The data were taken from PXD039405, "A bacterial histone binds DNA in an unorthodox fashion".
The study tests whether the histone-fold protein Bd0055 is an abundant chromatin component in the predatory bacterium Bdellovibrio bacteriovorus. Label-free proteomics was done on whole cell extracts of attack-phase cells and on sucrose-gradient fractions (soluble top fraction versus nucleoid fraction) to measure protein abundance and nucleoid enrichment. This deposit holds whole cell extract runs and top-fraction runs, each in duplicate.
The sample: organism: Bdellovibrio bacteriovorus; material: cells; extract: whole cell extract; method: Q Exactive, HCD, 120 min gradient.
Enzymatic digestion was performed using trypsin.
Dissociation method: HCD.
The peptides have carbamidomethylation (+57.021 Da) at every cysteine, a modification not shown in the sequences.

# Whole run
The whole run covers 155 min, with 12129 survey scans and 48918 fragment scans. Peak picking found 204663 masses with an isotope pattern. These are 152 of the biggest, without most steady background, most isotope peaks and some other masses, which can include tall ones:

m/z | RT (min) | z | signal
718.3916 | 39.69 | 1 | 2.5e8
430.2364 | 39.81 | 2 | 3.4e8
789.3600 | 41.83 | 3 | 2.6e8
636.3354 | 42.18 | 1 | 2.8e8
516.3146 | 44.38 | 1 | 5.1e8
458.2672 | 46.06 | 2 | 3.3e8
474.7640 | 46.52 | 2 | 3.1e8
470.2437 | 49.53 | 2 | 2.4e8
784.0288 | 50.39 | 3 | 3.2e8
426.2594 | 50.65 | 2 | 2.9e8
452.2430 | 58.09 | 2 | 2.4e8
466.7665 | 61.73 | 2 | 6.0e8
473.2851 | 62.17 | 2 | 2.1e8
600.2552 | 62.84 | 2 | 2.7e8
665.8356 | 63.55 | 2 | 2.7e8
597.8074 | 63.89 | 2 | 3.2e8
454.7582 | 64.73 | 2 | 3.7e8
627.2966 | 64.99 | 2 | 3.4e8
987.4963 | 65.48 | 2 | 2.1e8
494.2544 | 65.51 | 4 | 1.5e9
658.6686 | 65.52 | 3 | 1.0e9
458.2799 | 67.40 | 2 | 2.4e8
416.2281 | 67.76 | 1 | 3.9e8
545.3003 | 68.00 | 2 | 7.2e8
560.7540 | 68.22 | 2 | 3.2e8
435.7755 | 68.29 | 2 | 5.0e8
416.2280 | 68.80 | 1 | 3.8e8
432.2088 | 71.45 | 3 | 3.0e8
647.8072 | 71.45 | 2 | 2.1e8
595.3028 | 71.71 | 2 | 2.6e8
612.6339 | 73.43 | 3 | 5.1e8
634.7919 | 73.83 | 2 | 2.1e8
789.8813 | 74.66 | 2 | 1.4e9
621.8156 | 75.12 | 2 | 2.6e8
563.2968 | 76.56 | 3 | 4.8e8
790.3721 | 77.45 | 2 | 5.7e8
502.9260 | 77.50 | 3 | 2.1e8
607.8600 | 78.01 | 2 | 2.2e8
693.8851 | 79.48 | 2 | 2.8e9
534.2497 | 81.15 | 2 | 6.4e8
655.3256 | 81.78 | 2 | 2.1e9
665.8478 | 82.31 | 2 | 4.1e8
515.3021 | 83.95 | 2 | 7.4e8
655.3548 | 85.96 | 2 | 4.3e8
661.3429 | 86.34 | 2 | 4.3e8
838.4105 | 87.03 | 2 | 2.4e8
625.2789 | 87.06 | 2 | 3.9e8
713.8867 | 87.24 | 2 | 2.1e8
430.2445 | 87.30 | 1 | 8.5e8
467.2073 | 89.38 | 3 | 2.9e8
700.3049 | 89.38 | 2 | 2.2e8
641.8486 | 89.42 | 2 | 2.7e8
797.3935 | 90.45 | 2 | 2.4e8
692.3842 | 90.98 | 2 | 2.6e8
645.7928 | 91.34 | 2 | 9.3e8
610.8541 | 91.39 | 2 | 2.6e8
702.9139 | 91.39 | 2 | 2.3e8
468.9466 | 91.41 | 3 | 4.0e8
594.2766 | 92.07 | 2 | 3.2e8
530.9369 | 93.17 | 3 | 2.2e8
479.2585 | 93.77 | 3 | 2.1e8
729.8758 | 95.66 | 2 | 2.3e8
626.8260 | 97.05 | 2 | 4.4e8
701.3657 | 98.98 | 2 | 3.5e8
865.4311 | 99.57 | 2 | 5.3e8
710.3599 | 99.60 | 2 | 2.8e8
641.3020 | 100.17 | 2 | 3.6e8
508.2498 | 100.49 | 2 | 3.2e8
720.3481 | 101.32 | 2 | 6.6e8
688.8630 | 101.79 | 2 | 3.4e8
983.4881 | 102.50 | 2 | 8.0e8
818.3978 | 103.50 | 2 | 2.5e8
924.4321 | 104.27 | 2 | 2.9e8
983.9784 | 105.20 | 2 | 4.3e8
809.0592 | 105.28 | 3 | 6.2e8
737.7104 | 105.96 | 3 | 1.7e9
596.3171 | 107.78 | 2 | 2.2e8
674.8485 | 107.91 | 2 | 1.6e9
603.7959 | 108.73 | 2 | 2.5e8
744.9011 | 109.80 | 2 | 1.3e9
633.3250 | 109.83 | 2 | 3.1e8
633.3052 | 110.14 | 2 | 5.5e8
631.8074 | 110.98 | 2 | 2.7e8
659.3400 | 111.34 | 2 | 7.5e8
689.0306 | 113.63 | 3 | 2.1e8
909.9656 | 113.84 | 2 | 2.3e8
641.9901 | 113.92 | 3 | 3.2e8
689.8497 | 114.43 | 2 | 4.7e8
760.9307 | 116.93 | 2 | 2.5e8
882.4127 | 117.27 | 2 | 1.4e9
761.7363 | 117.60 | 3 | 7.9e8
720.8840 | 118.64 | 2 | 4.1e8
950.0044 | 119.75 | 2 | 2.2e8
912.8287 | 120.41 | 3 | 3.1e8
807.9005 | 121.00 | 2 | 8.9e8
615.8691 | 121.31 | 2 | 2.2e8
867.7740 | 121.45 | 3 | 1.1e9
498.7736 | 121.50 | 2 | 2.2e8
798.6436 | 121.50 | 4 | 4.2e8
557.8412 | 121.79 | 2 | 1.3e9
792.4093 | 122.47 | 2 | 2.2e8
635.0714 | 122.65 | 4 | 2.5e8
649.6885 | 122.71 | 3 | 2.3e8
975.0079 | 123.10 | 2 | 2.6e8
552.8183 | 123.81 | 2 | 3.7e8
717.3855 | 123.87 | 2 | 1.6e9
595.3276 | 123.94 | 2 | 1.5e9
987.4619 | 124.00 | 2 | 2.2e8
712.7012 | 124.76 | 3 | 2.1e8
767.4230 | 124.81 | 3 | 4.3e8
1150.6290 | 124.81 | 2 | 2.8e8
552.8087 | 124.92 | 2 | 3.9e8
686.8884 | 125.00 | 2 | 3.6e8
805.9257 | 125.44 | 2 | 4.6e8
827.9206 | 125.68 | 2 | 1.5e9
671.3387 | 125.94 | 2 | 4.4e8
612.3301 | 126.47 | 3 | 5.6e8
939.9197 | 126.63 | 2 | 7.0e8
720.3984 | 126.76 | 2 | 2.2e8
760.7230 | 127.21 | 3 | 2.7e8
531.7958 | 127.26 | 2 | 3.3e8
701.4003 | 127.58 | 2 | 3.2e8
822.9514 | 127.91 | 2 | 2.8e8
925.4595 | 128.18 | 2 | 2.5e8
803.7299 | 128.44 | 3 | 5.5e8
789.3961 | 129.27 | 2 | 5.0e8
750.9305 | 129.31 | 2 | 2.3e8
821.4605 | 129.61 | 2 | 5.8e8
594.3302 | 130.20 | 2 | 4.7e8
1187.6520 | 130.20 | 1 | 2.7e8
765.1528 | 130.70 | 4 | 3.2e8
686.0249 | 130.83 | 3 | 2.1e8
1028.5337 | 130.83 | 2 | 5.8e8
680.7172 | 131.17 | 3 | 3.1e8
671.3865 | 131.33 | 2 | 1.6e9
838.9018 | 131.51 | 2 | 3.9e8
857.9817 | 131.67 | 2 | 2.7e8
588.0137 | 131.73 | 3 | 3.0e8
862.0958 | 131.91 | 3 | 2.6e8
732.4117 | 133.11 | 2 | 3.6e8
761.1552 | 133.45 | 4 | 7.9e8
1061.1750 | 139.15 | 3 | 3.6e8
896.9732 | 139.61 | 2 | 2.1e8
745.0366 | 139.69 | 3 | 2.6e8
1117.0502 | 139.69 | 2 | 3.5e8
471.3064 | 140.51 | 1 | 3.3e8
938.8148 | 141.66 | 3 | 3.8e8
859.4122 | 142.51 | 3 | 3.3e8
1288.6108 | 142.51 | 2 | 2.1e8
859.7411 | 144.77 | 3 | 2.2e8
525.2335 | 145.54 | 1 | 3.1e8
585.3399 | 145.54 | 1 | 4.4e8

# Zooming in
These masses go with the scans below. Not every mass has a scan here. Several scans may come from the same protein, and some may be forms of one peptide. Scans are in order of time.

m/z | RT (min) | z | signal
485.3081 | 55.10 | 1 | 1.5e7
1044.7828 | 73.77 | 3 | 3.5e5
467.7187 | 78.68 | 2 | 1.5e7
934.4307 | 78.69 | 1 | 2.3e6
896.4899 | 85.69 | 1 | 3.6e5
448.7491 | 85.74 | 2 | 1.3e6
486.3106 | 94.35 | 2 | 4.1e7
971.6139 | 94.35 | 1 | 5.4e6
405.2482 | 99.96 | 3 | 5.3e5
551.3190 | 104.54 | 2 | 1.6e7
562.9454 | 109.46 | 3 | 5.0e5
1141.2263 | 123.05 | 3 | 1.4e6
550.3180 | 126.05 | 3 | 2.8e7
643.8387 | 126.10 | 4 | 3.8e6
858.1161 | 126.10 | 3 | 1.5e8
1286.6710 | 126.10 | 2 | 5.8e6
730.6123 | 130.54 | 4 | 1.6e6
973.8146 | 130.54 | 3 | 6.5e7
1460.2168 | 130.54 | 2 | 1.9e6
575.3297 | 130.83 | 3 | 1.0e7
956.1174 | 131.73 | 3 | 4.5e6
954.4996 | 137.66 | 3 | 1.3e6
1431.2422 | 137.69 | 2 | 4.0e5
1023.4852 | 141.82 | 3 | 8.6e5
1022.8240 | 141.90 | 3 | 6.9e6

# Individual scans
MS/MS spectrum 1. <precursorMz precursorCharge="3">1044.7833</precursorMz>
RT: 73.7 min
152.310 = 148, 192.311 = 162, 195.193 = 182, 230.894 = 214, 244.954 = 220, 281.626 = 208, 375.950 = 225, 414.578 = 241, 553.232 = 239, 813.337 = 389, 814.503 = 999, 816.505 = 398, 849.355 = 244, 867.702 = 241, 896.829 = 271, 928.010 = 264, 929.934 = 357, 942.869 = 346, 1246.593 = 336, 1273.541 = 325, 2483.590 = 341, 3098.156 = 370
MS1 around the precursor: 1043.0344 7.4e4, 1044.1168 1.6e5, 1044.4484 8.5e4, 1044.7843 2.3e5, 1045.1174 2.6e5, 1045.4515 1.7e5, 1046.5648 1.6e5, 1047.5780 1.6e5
Peptide call: no peptide assigned

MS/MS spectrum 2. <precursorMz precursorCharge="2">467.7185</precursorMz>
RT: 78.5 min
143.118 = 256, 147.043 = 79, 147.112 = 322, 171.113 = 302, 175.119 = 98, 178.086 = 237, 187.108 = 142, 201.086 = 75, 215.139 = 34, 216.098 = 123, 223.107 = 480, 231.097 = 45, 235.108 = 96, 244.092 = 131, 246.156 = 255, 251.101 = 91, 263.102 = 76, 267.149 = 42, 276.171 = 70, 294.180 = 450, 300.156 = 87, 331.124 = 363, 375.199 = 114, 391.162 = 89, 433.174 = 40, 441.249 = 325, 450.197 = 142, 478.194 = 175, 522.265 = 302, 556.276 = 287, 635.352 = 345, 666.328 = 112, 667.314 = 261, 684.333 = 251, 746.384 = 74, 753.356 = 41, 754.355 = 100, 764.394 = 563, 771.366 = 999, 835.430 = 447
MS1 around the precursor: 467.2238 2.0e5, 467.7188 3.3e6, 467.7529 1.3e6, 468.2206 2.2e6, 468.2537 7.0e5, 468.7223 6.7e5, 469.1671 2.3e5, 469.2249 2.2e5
Peptide call: YSQDFFK
Estimated confidence: 0.99
From: Uncharacterized protein (Bd1079, Q6MNZ3)
Peak labels:
- 147.112: y1 +K
- 294.180: y2 +F
- 441.249: y3 +F
- 556.276: y4 +D
- 684.333: y5 +Q
- 771.366: y6 +S
- 251.101: b2 +YS
- 276.171: y2-H2O
- 666.328: y5-H2O
- 667.314: y5-NH3
- 753.356: y6-H2O
- 223.107: a2
- 216.098: internal SQ
- 235.108: internal DF-CO
- 244.092: internal QD
- 263.102: internal DF
- 331.124: internal SQD
- 391.162: internal QDF
- 478.194: internal SQDF
Probably co-isolated: VAELFEAR (2+), giving b2 171.113, y1 175.119, y2 246.156, b3 300.156, y3 375.199, y4 522.265, y5 635.352, y6 764.394, y7 835.430

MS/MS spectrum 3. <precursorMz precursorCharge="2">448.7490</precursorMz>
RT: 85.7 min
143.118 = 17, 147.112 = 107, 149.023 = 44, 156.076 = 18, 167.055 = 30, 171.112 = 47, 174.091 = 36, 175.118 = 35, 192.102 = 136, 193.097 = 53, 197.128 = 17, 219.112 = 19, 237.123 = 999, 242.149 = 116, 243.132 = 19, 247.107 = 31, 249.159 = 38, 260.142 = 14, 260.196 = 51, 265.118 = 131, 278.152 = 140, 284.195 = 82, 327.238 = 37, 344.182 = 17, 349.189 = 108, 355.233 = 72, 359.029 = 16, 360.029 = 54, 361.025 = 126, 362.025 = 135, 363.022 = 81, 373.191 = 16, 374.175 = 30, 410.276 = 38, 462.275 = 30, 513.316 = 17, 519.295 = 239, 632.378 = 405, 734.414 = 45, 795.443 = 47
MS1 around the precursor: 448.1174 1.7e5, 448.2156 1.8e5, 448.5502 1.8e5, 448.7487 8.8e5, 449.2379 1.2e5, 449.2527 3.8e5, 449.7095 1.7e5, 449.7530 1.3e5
Peptide call: TYLGLAMK
Estimated confidence: 0.99
From: PorV/PorQ family protein (Bd3141, Q6MIL4)
Peak labels:
- 147.112: y1 +K
- 278.152: y2 +M
- 349.189: y3 +A
- 462.275: y4 +L
- 519.295: y5 +G
- 632.378: y6 +L
- 795.443: y7 +Y
- 265.118: b2 +TY
- 260.142: y2-H2O
- 247.107: b2-H2O
- 237.123: a2
- 143.118: internal LG-CO
- 171.112: internal LG
- 242.149: internal GLA
- 284.195: internal LGL
- 355.233: internal LGLA
- 373.191: internal GLAM

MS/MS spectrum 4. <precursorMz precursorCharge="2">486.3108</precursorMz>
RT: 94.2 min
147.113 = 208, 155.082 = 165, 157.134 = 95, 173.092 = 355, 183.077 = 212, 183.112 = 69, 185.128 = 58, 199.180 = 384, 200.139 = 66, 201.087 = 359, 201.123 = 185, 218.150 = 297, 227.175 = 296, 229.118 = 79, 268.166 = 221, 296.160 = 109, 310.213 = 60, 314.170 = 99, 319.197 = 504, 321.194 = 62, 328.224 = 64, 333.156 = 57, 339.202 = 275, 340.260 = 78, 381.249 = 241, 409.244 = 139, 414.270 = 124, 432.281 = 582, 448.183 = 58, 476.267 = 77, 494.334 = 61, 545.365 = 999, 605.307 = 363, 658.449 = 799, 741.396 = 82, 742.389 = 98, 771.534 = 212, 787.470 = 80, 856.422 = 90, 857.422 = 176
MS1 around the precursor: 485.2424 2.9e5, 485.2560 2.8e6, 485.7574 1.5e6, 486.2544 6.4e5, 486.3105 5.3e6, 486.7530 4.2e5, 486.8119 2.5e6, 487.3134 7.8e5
Peptide call: EAIIILTAK
Estimated confidence: 0.99
From: Uncharacterized protein (Bd1079, Q6MNZ3)
Peak labels:
- 147.113: y1 +K
- 218.150: y2 +A
- 319.197: y3 +T
- 432.281: y4 +L
- 545.365: y5 +I
- 658.449: y6 +I
- 771.534: y7 +I
- 201.087: b2 +EA
- 314.170: b3 +I
- 200.139: y2-H2O
- 201.123: y2-NH3
- 414.270: y4-H2O
- 183.077: b2-H2O
- 296.160: b3-H2O
- 409.244: b4-H2O
- 173.092: a2
- 157.134: internal AI-CO
- 185.128: internal AI
- 199.180: internal II-CO
- 227.175: internal II
- 310.213: internal ILT-H2O
- 328.224: internal ILT
- 340.260: internal III

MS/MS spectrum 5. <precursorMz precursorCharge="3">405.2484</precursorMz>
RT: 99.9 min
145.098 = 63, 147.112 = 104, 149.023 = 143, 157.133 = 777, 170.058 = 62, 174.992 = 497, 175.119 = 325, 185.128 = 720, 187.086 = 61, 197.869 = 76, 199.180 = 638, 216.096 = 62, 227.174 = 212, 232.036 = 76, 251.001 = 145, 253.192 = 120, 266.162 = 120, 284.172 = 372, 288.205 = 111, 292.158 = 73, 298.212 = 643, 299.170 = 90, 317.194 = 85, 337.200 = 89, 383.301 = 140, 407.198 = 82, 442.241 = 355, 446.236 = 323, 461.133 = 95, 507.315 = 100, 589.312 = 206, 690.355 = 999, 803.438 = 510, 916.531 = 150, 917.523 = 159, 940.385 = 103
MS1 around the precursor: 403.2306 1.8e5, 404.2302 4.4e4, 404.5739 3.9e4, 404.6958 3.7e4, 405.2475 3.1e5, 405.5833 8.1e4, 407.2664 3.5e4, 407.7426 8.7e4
Peptide call: IAILITFSAHK
Estimated confidence: 0.99
From: Uncharacterized protein (Bd1079, Q6MNZ3)
Peak labels:
- 147.112: y1 +K
- 284.172: y2 +H
- 442.241: y4 +SA
- 589.312: y5 +F
- 690.355: y6 +T
- 803.438: y7 +I
- 916.531: y8 +L
- 185.128: b2 +IA
- 298.212: b3 +I
- 266.162: y2-H2O
- 337.200: y3-H2O
- 157.133: a2
- 199.180: internal IL-CO
- 227.174: internal IL

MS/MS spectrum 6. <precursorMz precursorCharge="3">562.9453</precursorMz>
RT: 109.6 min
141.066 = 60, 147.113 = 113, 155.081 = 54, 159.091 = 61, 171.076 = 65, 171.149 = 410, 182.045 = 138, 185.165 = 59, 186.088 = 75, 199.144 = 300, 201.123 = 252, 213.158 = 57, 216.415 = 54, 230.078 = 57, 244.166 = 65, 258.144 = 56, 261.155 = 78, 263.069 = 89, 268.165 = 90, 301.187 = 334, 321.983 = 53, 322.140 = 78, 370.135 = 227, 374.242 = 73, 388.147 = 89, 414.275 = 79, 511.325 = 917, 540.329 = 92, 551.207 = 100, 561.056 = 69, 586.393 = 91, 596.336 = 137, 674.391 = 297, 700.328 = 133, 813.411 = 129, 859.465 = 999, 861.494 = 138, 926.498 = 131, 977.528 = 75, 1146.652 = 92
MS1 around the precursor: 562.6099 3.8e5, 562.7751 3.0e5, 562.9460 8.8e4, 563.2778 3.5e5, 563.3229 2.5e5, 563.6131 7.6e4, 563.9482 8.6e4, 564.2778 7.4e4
Peptide call: NDSAYYIGGAYPLGPK via the M+1 peak
Estimated confidence: 0.99
From: PorV/PorQ family protein (Bd3141, Q6MIL4)
Peak labels:
- 147.113: y1 +K
- 244.166: y2 +P
- 301.187: y3 +G
- 414.275: y4 +L
- 511.325: y5 +P
- 674.391: y6 +Y
- 859.465: y9 +GGA
- 230.078: b2 +ND
- 388.147: b4 +SA
- 551.207: b5 +Y
- 370.135: b4-H2O
- 155.081: internal GP
- 186.088: internal GGA
- 268.165: internal PLG
- 322.140: internal SAY

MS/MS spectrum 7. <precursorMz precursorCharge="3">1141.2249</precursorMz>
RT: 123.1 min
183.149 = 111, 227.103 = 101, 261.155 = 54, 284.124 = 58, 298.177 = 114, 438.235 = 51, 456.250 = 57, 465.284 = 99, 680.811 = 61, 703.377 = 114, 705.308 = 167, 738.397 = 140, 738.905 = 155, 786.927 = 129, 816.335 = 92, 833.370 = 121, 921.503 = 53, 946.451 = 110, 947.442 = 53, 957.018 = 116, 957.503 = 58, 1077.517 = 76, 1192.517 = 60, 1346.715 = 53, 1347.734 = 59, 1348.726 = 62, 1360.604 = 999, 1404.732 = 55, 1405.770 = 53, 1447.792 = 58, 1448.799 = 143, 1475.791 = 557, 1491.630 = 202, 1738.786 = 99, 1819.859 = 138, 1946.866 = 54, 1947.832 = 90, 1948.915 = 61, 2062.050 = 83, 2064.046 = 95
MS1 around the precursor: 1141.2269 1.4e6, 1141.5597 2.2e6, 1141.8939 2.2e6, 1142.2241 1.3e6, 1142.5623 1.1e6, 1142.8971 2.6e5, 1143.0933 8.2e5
Peptide call: PELGPIRPGSETLGAPISSAMPADMLQGEEEGGK
Estimated confidence: 0.90
From: Uncharacterized protein (Bd1079, Q6MNZ3)
Peak labels:
- 261.155: y3 +GGK
- 705.308: y7
- 833.370: y8 +Q
- 946.451: y9 +L
- 1192.517: y11 +DM
- 1360.604: y13 +PA
- 680.811: y13++
- 1491.630: y14 +M
- 1946.866: y19
- 227.103: b2 +PE
- 1347.734: b13
- 1404.732: b14 +G
- 1475.791: b15 +A
- 738.397: b15++
- 786.927: b16++ +P
- 2062.050: b21
- 816.335: y8-NH3
- 921.503: b19-H2O++
- 957.018: b20-H2O++
- 957.503: b20-NH3++
- 1447.792: a15
- 284.124: internal PAD
- 298.177: internal PIS
- 456.250: internal PISSA
- 738.905: b15++ M+1
- 1348.726: b13 M+1

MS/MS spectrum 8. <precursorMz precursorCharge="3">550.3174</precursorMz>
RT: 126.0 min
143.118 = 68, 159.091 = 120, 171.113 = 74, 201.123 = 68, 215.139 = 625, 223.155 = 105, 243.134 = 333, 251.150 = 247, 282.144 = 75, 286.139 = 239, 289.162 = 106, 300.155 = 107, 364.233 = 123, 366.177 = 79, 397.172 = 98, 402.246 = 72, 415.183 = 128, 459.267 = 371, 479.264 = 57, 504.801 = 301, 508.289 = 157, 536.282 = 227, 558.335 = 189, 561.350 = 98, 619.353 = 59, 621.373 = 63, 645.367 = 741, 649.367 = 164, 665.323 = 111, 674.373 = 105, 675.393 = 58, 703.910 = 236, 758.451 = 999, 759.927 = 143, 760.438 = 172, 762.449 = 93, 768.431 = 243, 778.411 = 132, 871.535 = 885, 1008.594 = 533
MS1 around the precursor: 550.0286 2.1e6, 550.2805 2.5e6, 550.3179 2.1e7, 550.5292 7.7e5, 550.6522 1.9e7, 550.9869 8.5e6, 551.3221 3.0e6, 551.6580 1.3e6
Peptide call: IEGLDIHLLSVGLGGR
Estimated confidence: 0.98
From: PorV/PorQ family protein (Bd3141, Q6MIL4)
Peak labels:
- 289.162: y3 +GGR
- 402.246: y4 +L
- 459.267: y5 +G
- 558.335: y6 +V
- 645.367: y7 +S
- 758.451: y8 +L
- 871.535: y9 +L
- 1008.594: y10 +H
- 504.801: y10++
- 675.393: y13++ +LDI
- 703.910: y14++ +G
- 768.431: y15++ +E
- 243.134: b2 +IE
- 300.155: b3 +G
- 778.411: b7
- 282.144: b3-H2O
- 215.139: a2
- 143.118: internal GL-CO
- 171.113: internal GL
- 201.123: internal LS
- 223.155: internal IH-CO
- 251.150: internal IH
- 286.139: internal GLD
- 364.233: internal IHL
- 366.177: internal DIH
- 415.183: internal EGLD
- 479.264: internal LDIH

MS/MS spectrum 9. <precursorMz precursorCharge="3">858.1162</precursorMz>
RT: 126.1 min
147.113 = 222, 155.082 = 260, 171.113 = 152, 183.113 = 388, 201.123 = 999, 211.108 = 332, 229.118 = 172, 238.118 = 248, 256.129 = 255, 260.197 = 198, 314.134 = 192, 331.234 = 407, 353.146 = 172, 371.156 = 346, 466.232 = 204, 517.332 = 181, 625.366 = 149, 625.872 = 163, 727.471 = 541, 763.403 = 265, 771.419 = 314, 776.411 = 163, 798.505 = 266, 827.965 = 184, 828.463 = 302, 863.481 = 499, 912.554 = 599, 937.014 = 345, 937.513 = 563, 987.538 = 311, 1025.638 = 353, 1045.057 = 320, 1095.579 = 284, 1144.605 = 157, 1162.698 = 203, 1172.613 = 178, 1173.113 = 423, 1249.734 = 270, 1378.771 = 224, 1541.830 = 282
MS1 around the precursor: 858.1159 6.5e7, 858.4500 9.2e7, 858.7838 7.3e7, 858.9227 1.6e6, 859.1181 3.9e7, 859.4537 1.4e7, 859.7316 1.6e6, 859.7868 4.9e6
Peptide call: EVGPTDTFALYESHLNAPISVALK
Estimated confidence: 0.99
From: Uncharacterized protein (Bd1079, Q6MNZ3)
Peak labels:
- 147.113: y1 +K
- 260.197: y2 +L
- 331.234: y3 +A
- 517.332: y5 +SV
- 727.471: y7 +PI
- 798.505: y8 +A
- 912.554: y9 +N
- 1025.638: y10 +L
- 1162.698: y11 +H
- 1249.734: y12 +S
- 625.366: y12++
- 1378.771: y13 +E
- 1541.830: y14 +Y
- 771.419: y14++
- 827.965: y15++ +L
- 863.481: y16++ +A
- 937.014: y17++ +F
- 987.538: y18++ +T
- 1045.057: y19++ +D
- 1095.579: y20++ +T
- 1172.613: y22++ +GP
- 229.118: b2 +EV
- 211.108: b2-H2O
- 466.232: b5-H2O
- 201.123: a2
- 155.082: internal GP
- 171.113: internal VA
- 238.118: internal GPT-H2O
- 256.129: internal GPT
- 314.134: internal PTD
- 371.156: internal GPTD
- 625.872: y12++ M+1
- 828.463: y15++ M+1
- 937.513: y17++ M+1
- 1173.113: y22++ M+1

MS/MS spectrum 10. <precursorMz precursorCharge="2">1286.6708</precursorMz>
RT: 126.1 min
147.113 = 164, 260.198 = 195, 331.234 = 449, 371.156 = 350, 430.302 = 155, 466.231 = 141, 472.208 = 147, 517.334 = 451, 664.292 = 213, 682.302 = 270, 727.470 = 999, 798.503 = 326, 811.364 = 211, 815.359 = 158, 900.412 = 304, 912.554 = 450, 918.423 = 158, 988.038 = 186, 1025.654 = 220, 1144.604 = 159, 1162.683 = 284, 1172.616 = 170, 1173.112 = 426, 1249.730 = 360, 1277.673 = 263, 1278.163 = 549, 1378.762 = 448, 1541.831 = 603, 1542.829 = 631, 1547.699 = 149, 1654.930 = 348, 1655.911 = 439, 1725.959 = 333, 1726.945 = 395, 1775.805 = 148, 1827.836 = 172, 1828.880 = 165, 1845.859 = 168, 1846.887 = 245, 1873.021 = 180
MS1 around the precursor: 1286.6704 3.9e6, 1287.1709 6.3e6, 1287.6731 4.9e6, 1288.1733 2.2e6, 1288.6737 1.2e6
The same neutral mass as scan 9, in a different charge state and at about the same time. Shared peaks include scan 9's y8, y9, y10, y11, y12, y13, y14 and y22++.
Peptide call: EVGPTDTFALYESHLNAPISVALK
Estimated confidence: 0.99
From: Uncharacterized protein (Bd1079, Q6MNZ3)
Peak labels:
- 147.113: y1 +K
- 260.198: y2 +L
- 331.234: y3 +A
- 430.302: y4 +V
- 517.334: y5 +S
- 727.470: y7 +PI
- 798.503: y8 +A
- 912.554: y9 +N
- 1025.654: y10 +L
- 1162.683: y11 +H
- 1249.730: y12 +S
- 1378.762: y13 +E
- 1541.831: y14 +Y
- 1654.930: y15 +L
- 1725.959: y16 +A
- 1873.021: y17 +F
- 1172.616: y22++
- 918.423: b9
- 1547.699: b14
- 1845.859: b17 +LNA
- 466.231: b5-H2O
- 682.302: b7-H2O
- 900.412: b9-H2O
- 1827.836: b17-H2O
- 1277.673: parent-H2O++
- 1278.163: parent-NH3++
- 371.156: internal GPTD
- 1173.112: y22++ M+1
- 1542.829: y14 M+1

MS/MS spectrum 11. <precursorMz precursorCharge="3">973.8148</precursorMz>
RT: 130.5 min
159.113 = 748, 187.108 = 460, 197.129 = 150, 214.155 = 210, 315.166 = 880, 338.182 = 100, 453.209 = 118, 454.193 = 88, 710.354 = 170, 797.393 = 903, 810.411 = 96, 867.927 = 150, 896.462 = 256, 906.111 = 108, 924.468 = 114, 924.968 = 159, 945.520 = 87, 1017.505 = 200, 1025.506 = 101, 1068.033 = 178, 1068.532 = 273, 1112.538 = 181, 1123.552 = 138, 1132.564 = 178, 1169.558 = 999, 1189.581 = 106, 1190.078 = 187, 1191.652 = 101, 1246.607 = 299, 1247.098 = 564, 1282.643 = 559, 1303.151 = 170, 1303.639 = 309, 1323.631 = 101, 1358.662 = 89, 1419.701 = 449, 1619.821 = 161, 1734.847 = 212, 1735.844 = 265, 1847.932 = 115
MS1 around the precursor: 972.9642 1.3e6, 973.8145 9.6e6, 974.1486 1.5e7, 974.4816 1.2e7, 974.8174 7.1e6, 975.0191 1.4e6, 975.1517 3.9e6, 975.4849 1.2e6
Peptide call: SVQINDQTWIDSLHLGSEVPNYFTR
Estimated confidence: 0.99
From: Uncharacterized protein (Bd1079, Q6MNZ3)
Peak labels:
- 797.393: y6
- 896.462: y7 +V
- 1025.506: y8 +E
- 1112.538: y9 +S
- 1169.558: y10 +G
- 1282.643: y11 +L
- 1419.701: y12 +H
- 710.354: y12++
- 1619.821: y14 +SL
- 810.411: y14++
- 1734.847: y15 +D
- 867.927: y15++
- 1847.932: y16 +I
- 924.468: y16++
- 1017.505: y17++ +W
- 1068.033: y18++ +T
- 1189.581: y20++ +DQ
- 1246.607: y21++ +N
- 187.108: b2 +SV
- 315.166: b3 +Q
- 1123.552: y19-NH3++
- 1358.662: y23-NH3++
- 159.113: a2
- 197.129: internal VP
- 338.182: internal SLH
- 453.209: internal DSLH
- 924.968: y16++ M+1
- 1068.532: y18++ M+1
- 1190.078: y20++ M+1
- 1247.098: y21++ M+1
- 1735.844: y15 M+1

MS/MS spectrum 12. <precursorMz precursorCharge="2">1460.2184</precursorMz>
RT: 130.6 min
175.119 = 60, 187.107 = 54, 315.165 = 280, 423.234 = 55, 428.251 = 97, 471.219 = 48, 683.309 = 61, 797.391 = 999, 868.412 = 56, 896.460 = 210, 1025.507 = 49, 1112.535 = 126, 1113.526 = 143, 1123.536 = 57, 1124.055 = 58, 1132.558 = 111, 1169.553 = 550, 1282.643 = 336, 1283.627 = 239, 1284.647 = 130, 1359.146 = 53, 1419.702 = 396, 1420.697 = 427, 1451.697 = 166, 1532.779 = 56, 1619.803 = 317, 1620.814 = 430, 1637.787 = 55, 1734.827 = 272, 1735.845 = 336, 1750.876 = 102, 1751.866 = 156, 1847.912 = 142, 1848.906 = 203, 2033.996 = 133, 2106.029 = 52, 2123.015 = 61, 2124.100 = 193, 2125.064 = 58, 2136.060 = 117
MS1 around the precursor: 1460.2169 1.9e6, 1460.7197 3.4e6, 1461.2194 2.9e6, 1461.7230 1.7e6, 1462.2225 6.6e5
The same neutral mass as scan 11, in a different charge state and at about the same time. Recurring here: scan 11's y8, y9, y10, y11, y12, y14, y15 and y16.
Peptide call: SVQINDQTWIDSLHLGSEVPNYFTR
Estimated confidence: 0.99
From: Uncharacterized protein (Bd1079, Q6MNZ3)
Peak labels:
- 175.119: y1 +R
- 423.234: y3 +FT
- 797.391: y6 +PNY
- 896.460: y7 +V
- 1025.507: y8 +E
- 1112.535: y9 +S
- 1169.553: y10 +G
- 1282.643: y11 +L
- 1419.702: y12 +H
- 1532.779: y13 +L
- 1619.803: y14 +S
- 1734.827: y15 +D
- 1847.912: y16 +I
- 2033.996: y17 +W
- 187.107: b2 +SV
- 315.165: b3 +Q
- 428.251: b4 +I
- 1637.787: b14
- 1750.876: b15 +L
- 2123.015: b19
- 683.309: y5-NH3
- 1123.536: y19-NH3++
- 868.412: b8-H2O
- 2106.029: b19-NH3
- 1451.697: parent-NH3++
- 471.219: internal QIND
- 1420.697: y12 M+1
- 1620.814: y14 M+1
- 1735.845: y15 M+1
- 1751.866: b15 M+1
- 1848.906: y16 M+1

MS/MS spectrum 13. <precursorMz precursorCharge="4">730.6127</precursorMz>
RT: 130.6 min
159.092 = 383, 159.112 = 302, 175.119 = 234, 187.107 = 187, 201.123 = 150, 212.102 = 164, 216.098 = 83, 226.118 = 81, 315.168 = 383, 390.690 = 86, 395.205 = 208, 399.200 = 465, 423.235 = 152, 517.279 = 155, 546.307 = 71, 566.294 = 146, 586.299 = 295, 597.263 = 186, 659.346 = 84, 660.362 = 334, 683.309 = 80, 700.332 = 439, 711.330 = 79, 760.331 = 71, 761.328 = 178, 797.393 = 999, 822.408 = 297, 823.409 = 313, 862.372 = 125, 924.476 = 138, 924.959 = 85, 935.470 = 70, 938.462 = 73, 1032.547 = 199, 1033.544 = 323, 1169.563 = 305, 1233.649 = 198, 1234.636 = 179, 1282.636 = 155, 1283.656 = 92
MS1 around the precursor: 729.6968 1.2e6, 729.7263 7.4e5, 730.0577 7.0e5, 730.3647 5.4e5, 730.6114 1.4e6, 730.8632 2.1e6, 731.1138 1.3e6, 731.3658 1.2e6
The same neutral mass as scan 12, in a different charge state and at about the same time. Recurring here: that scan's b2, b3, y1, y3, y6, y10 and y11.
Peptide call: SVQINDQTWIDSLHLGSEVPNYFTR
Estimated confidence: 0.90
From: Uncharacterized protein (Bd1079, Q6MNZ3)
Peak labels:
- 175.119: y1 +R
- 423.235: y3 +FT
- 586.299: y4 +Y
- 700.332: y5 +N
- 797.393: y6 +P
- 399.200: y6++
- 1169.563: y10
- 1282.636: y11 +L
- 924.476: y16++
- 187.107: b2 +SV
- 315.168: b3 +Q
- 683.309: y5-NH3
- 390.690: y6-NH3++
- 159.112: a2
- 201.123: internal SL
- 212.102: internal PN
- 395.205: internal HLGS
- 159.092: immonium W

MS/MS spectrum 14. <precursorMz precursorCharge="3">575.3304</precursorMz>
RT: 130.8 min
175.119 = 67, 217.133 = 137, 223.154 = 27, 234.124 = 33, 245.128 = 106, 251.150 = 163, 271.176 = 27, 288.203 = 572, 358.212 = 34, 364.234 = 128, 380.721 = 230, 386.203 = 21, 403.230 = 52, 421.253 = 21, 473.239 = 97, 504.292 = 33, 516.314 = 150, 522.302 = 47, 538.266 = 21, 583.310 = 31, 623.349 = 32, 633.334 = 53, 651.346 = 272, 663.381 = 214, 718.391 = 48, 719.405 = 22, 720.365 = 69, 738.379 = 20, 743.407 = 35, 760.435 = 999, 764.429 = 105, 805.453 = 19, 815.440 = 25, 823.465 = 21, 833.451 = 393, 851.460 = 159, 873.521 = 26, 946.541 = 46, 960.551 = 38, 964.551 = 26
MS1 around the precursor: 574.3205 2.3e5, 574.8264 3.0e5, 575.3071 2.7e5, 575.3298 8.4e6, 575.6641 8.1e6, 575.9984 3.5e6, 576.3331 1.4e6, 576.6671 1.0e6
Peptide call: LHLGTEISIPFLDLR
Estimated confidence: 0.70
Other candidates: LHLGTEISIPFLDIR (prob. 0.25)
I/L variants: identical fragment masses.
From: PorV/PorQ family protein (Bd3141, Q6MIL4)
Peak labels, assuming the first:
- 175.119: y1 +R
- 288.203: y2 +L
- 403.230: y3 +D
- 516.314: y4 +L
- 663.381: y5 +F
- 760.435: y6 +P
- 380.721: y6++
- 873.521: y7 +I
- 960.551: y8 +S
- 251.150: b2 +LH
- 364.234: b3 +L
- 421.253: b4 +G
- 522.302: b5 +T
- 651.346: b6 +E
- 764.429: b7 +I
- 851.460: b8 +S
- 964.551: b9 +I
- 271.176: y2-NH3
- 386.203: y3-NH3
- 743.407: y6-NH3
- 504.292: b5-H2O
- 633.334: b6-H2O
- 833.451: b8-H2O
- 946.541: b9-H2O
- 223.154: a2
- 623.349: a6
- 823.465: a8
- 217.133: internal PF-CO
- 245.128: internal PF
- 358.212: internal IPF
- 473.239: internal PFLD

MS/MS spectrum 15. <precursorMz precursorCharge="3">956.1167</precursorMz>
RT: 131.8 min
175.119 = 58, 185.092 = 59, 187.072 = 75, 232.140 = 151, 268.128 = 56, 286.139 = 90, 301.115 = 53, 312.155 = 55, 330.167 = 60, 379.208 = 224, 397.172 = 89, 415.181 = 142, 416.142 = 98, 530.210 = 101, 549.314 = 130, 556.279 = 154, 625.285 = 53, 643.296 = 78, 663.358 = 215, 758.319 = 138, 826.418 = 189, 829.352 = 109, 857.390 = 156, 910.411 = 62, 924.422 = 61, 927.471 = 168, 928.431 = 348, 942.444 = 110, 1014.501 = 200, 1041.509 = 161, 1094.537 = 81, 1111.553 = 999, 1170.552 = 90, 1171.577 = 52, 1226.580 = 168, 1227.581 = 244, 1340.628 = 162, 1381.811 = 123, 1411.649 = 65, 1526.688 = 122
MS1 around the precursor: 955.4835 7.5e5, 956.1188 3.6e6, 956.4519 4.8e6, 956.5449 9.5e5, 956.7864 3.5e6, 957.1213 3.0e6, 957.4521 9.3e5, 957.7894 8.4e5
Peptide call: VPSTEDLDAIEGIDANDPSTYNGLFGR
Estimated confidence: 0.99
From: PorV/PorQ family protein (Bd3141, Q6MIL4)
Peak labels:
- 175.119: y1 +R
- 232.140: y2 +G
- 379.208: y3 +F
- 549.314: y5 +GL
- 663.358: y6 +N
- 826.418: y7 +Y
- 927.471: y8 +T
- 1014.501: y9 +S
- 1111.553: y10 +P
- 556.279: y10++
- 1226.580: y11 +D
- 1340.628: y12 +N
- 1411.649: y13 +A
- 1526.688: y14 +D
- 857.390: b8
- 928.431: b9 +A
- 1041.509: b10 +I
- 1170.552: b11 +E
- 1227.581: b12 +G
- 1094.537: y10-NH3
- 910.411: b9-H2O
- 185.092: internal PS
- 187.072: internal DA
- 268.128: internal PST-H2O
- 286.139: internal PST
- 301.115: internal DAN
- 415.181: internal PSTE
- 416.142: internal DAND
- 530.210: internal PSTED
- 643.296: internal PSTEDL

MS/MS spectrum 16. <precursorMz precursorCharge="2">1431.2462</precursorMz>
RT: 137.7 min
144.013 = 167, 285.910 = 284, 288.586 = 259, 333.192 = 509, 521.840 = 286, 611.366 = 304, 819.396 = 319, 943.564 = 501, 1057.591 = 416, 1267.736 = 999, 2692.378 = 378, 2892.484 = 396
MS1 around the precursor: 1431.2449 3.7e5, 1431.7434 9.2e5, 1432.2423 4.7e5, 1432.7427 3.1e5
Peptide call: GTGYGVDIALMTQADTPLNPTLTVVWK
Estimated confidence: 0.60
From: PorV/PorQ family protein (Bd3141, Q6MIL4), if the peptide is right
Peak labels:
- 333.192: y2 +WK
- 943.564: y8
- 1057.591: y9 +N
- 1267.736: y11 +PL

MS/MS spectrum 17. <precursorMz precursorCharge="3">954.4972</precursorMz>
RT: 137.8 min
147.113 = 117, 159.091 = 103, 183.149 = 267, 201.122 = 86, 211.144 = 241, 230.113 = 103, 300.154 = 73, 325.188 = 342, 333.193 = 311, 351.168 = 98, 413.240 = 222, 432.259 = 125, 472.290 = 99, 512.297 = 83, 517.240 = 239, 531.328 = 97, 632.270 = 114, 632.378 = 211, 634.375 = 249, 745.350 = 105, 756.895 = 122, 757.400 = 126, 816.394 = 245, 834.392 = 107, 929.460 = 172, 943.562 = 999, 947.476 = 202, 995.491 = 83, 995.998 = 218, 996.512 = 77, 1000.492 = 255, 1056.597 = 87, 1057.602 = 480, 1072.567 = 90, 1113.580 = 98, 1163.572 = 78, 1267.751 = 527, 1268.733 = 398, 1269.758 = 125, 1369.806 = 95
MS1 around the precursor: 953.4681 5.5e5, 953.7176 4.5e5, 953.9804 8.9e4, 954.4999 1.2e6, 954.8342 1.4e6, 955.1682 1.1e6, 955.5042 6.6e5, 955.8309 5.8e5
Peptide call: GTGYGVDIALMTQADTPLNPTLTVVWK
Estimated confidence: 0.90
From: PorV/PorQ family protein (Bd3141, Q6MIL4)
Peak labels:
- 147.113: y1 +K
- 333.193: y2 +W
- 432.259: y3 +V
- 531.328: y4 +V
- 632.378: y5 +T
- 943.562: y8 +PTL
- 472.290: y8++
- 1057.602: y9 +N
- 1267.751: y11 +PL
- 634.375: y11++
- 834.392: b9
- 947.476: b10 +L
- 517.240: b6-H2O
- 632.270: b7-H2O
- 745.350: b8-H2O
- 816.394: b9-H2O
- 929.460: b10-H2O
- 183.149: internal PL-CO
- 201.122: internal TV
- 211.144: internal PL
- 230.113: internal TQ
- 300.154: internal DIA
- 325.188: internal PLN
- 413.240: internal DIAL
- 159.091: immonium W

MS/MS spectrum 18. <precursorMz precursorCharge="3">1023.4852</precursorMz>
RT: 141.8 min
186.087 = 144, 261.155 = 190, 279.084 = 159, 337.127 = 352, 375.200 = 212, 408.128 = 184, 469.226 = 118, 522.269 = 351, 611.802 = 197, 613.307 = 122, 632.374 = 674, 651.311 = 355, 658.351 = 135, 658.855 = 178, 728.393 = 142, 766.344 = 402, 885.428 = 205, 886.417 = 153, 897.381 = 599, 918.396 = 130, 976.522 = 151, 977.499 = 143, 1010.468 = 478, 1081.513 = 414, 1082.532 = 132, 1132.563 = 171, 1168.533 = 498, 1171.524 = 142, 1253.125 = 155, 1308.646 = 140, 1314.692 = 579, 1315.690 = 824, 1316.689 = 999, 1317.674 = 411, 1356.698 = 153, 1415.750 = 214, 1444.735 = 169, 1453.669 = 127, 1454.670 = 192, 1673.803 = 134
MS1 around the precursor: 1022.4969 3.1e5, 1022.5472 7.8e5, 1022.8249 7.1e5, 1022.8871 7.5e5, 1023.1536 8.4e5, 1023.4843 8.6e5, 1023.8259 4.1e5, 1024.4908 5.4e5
Peptide call: WGGDVQELGLTTVAN[Deamidated]AGDLSAIMDEFNNK via the M+2 peak
Estimated confidence: 0.80
From: PorV/PorQ family protein (Bd3141, Q6MIL4), if the peptide is right
Peak labels:
- 261.155: y2 +NK
- 375.200: y3 +N
- 522.269: y4 +F
- 651.311: y5 +E
- 766.344: y6 +D
- 897.381: y7 +M
- 1010.468: y8 +I
- 1081.513: y9 +A
- 1168.533: y10 +S
- 1453.669: y13 +GDL
- 885.428: b8
- 1356.698: b13
- 1082.532: y21-H2O++
- 1454.670: y13 M+1

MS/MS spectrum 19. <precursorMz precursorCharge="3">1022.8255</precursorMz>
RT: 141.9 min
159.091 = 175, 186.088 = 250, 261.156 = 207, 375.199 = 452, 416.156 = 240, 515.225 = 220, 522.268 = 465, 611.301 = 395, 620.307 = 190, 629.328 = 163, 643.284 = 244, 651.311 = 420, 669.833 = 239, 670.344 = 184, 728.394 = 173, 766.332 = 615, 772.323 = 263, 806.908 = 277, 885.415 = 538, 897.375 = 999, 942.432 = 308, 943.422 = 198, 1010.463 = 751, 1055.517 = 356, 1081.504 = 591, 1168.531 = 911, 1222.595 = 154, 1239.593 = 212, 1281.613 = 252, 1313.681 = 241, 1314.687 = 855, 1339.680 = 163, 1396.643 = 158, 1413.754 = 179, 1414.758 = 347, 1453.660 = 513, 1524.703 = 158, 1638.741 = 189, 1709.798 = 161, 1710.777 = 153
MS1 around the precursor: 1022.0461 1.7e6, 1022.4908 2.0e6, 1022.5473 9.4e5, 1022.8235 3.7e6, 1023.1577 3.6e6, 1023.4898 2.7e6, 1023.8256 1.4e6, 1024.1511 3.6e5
Peptide call: WGGDVQELGLTTVANAGDLSAIMDEFNNK via the M+1 peak
Estimated confidence: 0.99
From: PorV/PorQ family protein (Bd3141, Q6MIL4)
Peak labels:
- 261.156: y2 +NK
- 375.199: y3 +N
- 522.268: y4 +F
- 651.311: y5 +E
- 766.332: y6 +D
- 897.375: y7 +M
- 1010.463: y8 +I
- 1081.504: y9 +A
- 1168.531: y10 +S
- 1281.613: y11 +L
- 1396.643: y12 +D
- 1453.660: y13 +G
- 1524.703: y14 +A
- 1638.741: y15 +N
- 416.156: b4
- 515.225: b5 +V
- 643.284: b6 +Q
- 772.323: b7 +E
- 885.415: b8 +L
- 942.432: b9 +G
- 1055.517: b10 +L
- 1239.593: b12-H2O
- 186.088: internal AN
- 159.091: immonium W

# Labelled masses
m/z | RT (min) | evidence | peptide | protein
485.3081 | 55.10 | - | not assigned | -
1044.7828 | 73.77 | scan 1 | not assigned | -
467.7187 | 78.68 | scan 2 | YSQDFFK | Uncharacterized protein (Q6MNZ3)
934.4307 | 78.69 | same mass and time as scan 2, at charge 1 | YSQDFFK | Uncharacterized protein (Q6MNZ3)
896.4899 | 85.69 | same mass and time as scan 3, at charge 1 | TYLGLAMK | PorV/PorQ family protein (Q6MIL4)
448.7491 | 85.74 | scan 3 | TYLGLAMK | PorV/PorQ family protein (Q6MIL4)
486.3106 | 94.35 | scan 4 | EAIIILTAK | Uncharacterized protein (Q6MNZ3)
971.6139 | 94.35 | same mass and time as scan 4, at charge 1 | EAIIILTAK | Uncharacterized protein (Q6MNZ3)
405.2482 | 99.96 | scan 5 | IAILITFSAHK | Uncharacterized protein (Q6MNZ3)
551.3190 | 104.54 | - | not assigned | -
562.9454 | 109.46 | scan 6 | NDSAYYIGGAYPLGPK via the M+1 peak | PorV/PorQ family protein (Q6MIL4)
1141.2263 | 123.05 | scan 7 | PELGPIRPGSETLGAPISSAMPADMLQGEEEGGK | Uncharacterized protein (Q6MNZ3)
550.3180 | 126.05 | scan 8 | IEGLDIHLLSVGLGGR | PorV/PorQ family protein (Q6MIL4)
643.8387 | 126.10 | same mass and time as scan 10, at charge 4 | EVGPTDTFALYESHLNAPISVALK | Uncharacterized protein (Q6MNZ3)
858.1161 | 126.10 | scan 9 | EVGPTDTFALYESHLNAPISVALK | Uncharacterized protein (Q6MNZ3)
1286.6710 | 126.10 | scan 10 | EVGPTDTFALYESHLNAPISVALK | Uncharacterized protein (Q6MNZ3)
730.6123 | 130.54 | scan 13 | SVQINDQTWIDSLHLGSEVPNYFTR | Uncharacterized protein (Q6MNZ3)
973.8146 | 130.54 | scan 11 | SVQINDQTWIDSLHLGSEVPNYFTR | Uncharacterized protein (Q6MNZ3)
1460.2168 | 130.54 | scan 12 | SVQINDQTWIDSLHLGSEVPNYFTR | Uncharacterized protein (Q6MNZ3)
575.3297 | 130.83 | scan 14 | LHLGTEISIPFLDLR (I or L uncertain) | PorV/PorQ family protein (Q6MIL4)
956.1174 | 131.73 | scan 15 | VPSTEDLDAIEGIDANDPSTYNGLFGR | PorV/PorQ family protein (Q6MIL4)
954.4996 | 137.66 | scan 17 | GTGYGVDIALMTQADTPLNPTLTVVWK | PorV/PorQ family protein (Q6MIL4)
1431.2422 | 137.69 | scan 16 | GTGYGVDIALMTQADTPLNPTLTVVWK (uncertain) | PorV/PorQ family protein (Q6MIL4), if the peptide is right
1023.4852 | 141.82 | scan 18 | WGGDVQELGLTTVAN[Deamidated]AGDLSAIMDEFNNK via the M+2 peak (uncertain) | PorV/PorQ family protein (Q6MIL4), if the peptide is right
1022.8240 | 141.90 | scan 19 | WGGDVQELGLTTVANAGDLSAIMDEFNNK via the M+1 peak | PorV/PorQ family protein (Q6MIL4)

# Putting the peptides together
- Scans 2, 4, 5, 7, 9, 10, 11, 12 and 13: 6 peptides of Uncharacterized protein (Bd1079, Q6MNZ3). These scans cover residues 57-89, 104-128, 137-147, 153-159 and 176-209 of its 239 residues.
- Scans 3, 6, 8, 14, 15, 17 and 19: 7 peptides of PorV/PorQ family protein (Bd3141, Q6MIL4). These scans cover residues 58-100, 145-168, 173-228 and 286-300 of its 372 residues. Scans 16 and 18 may belong here too.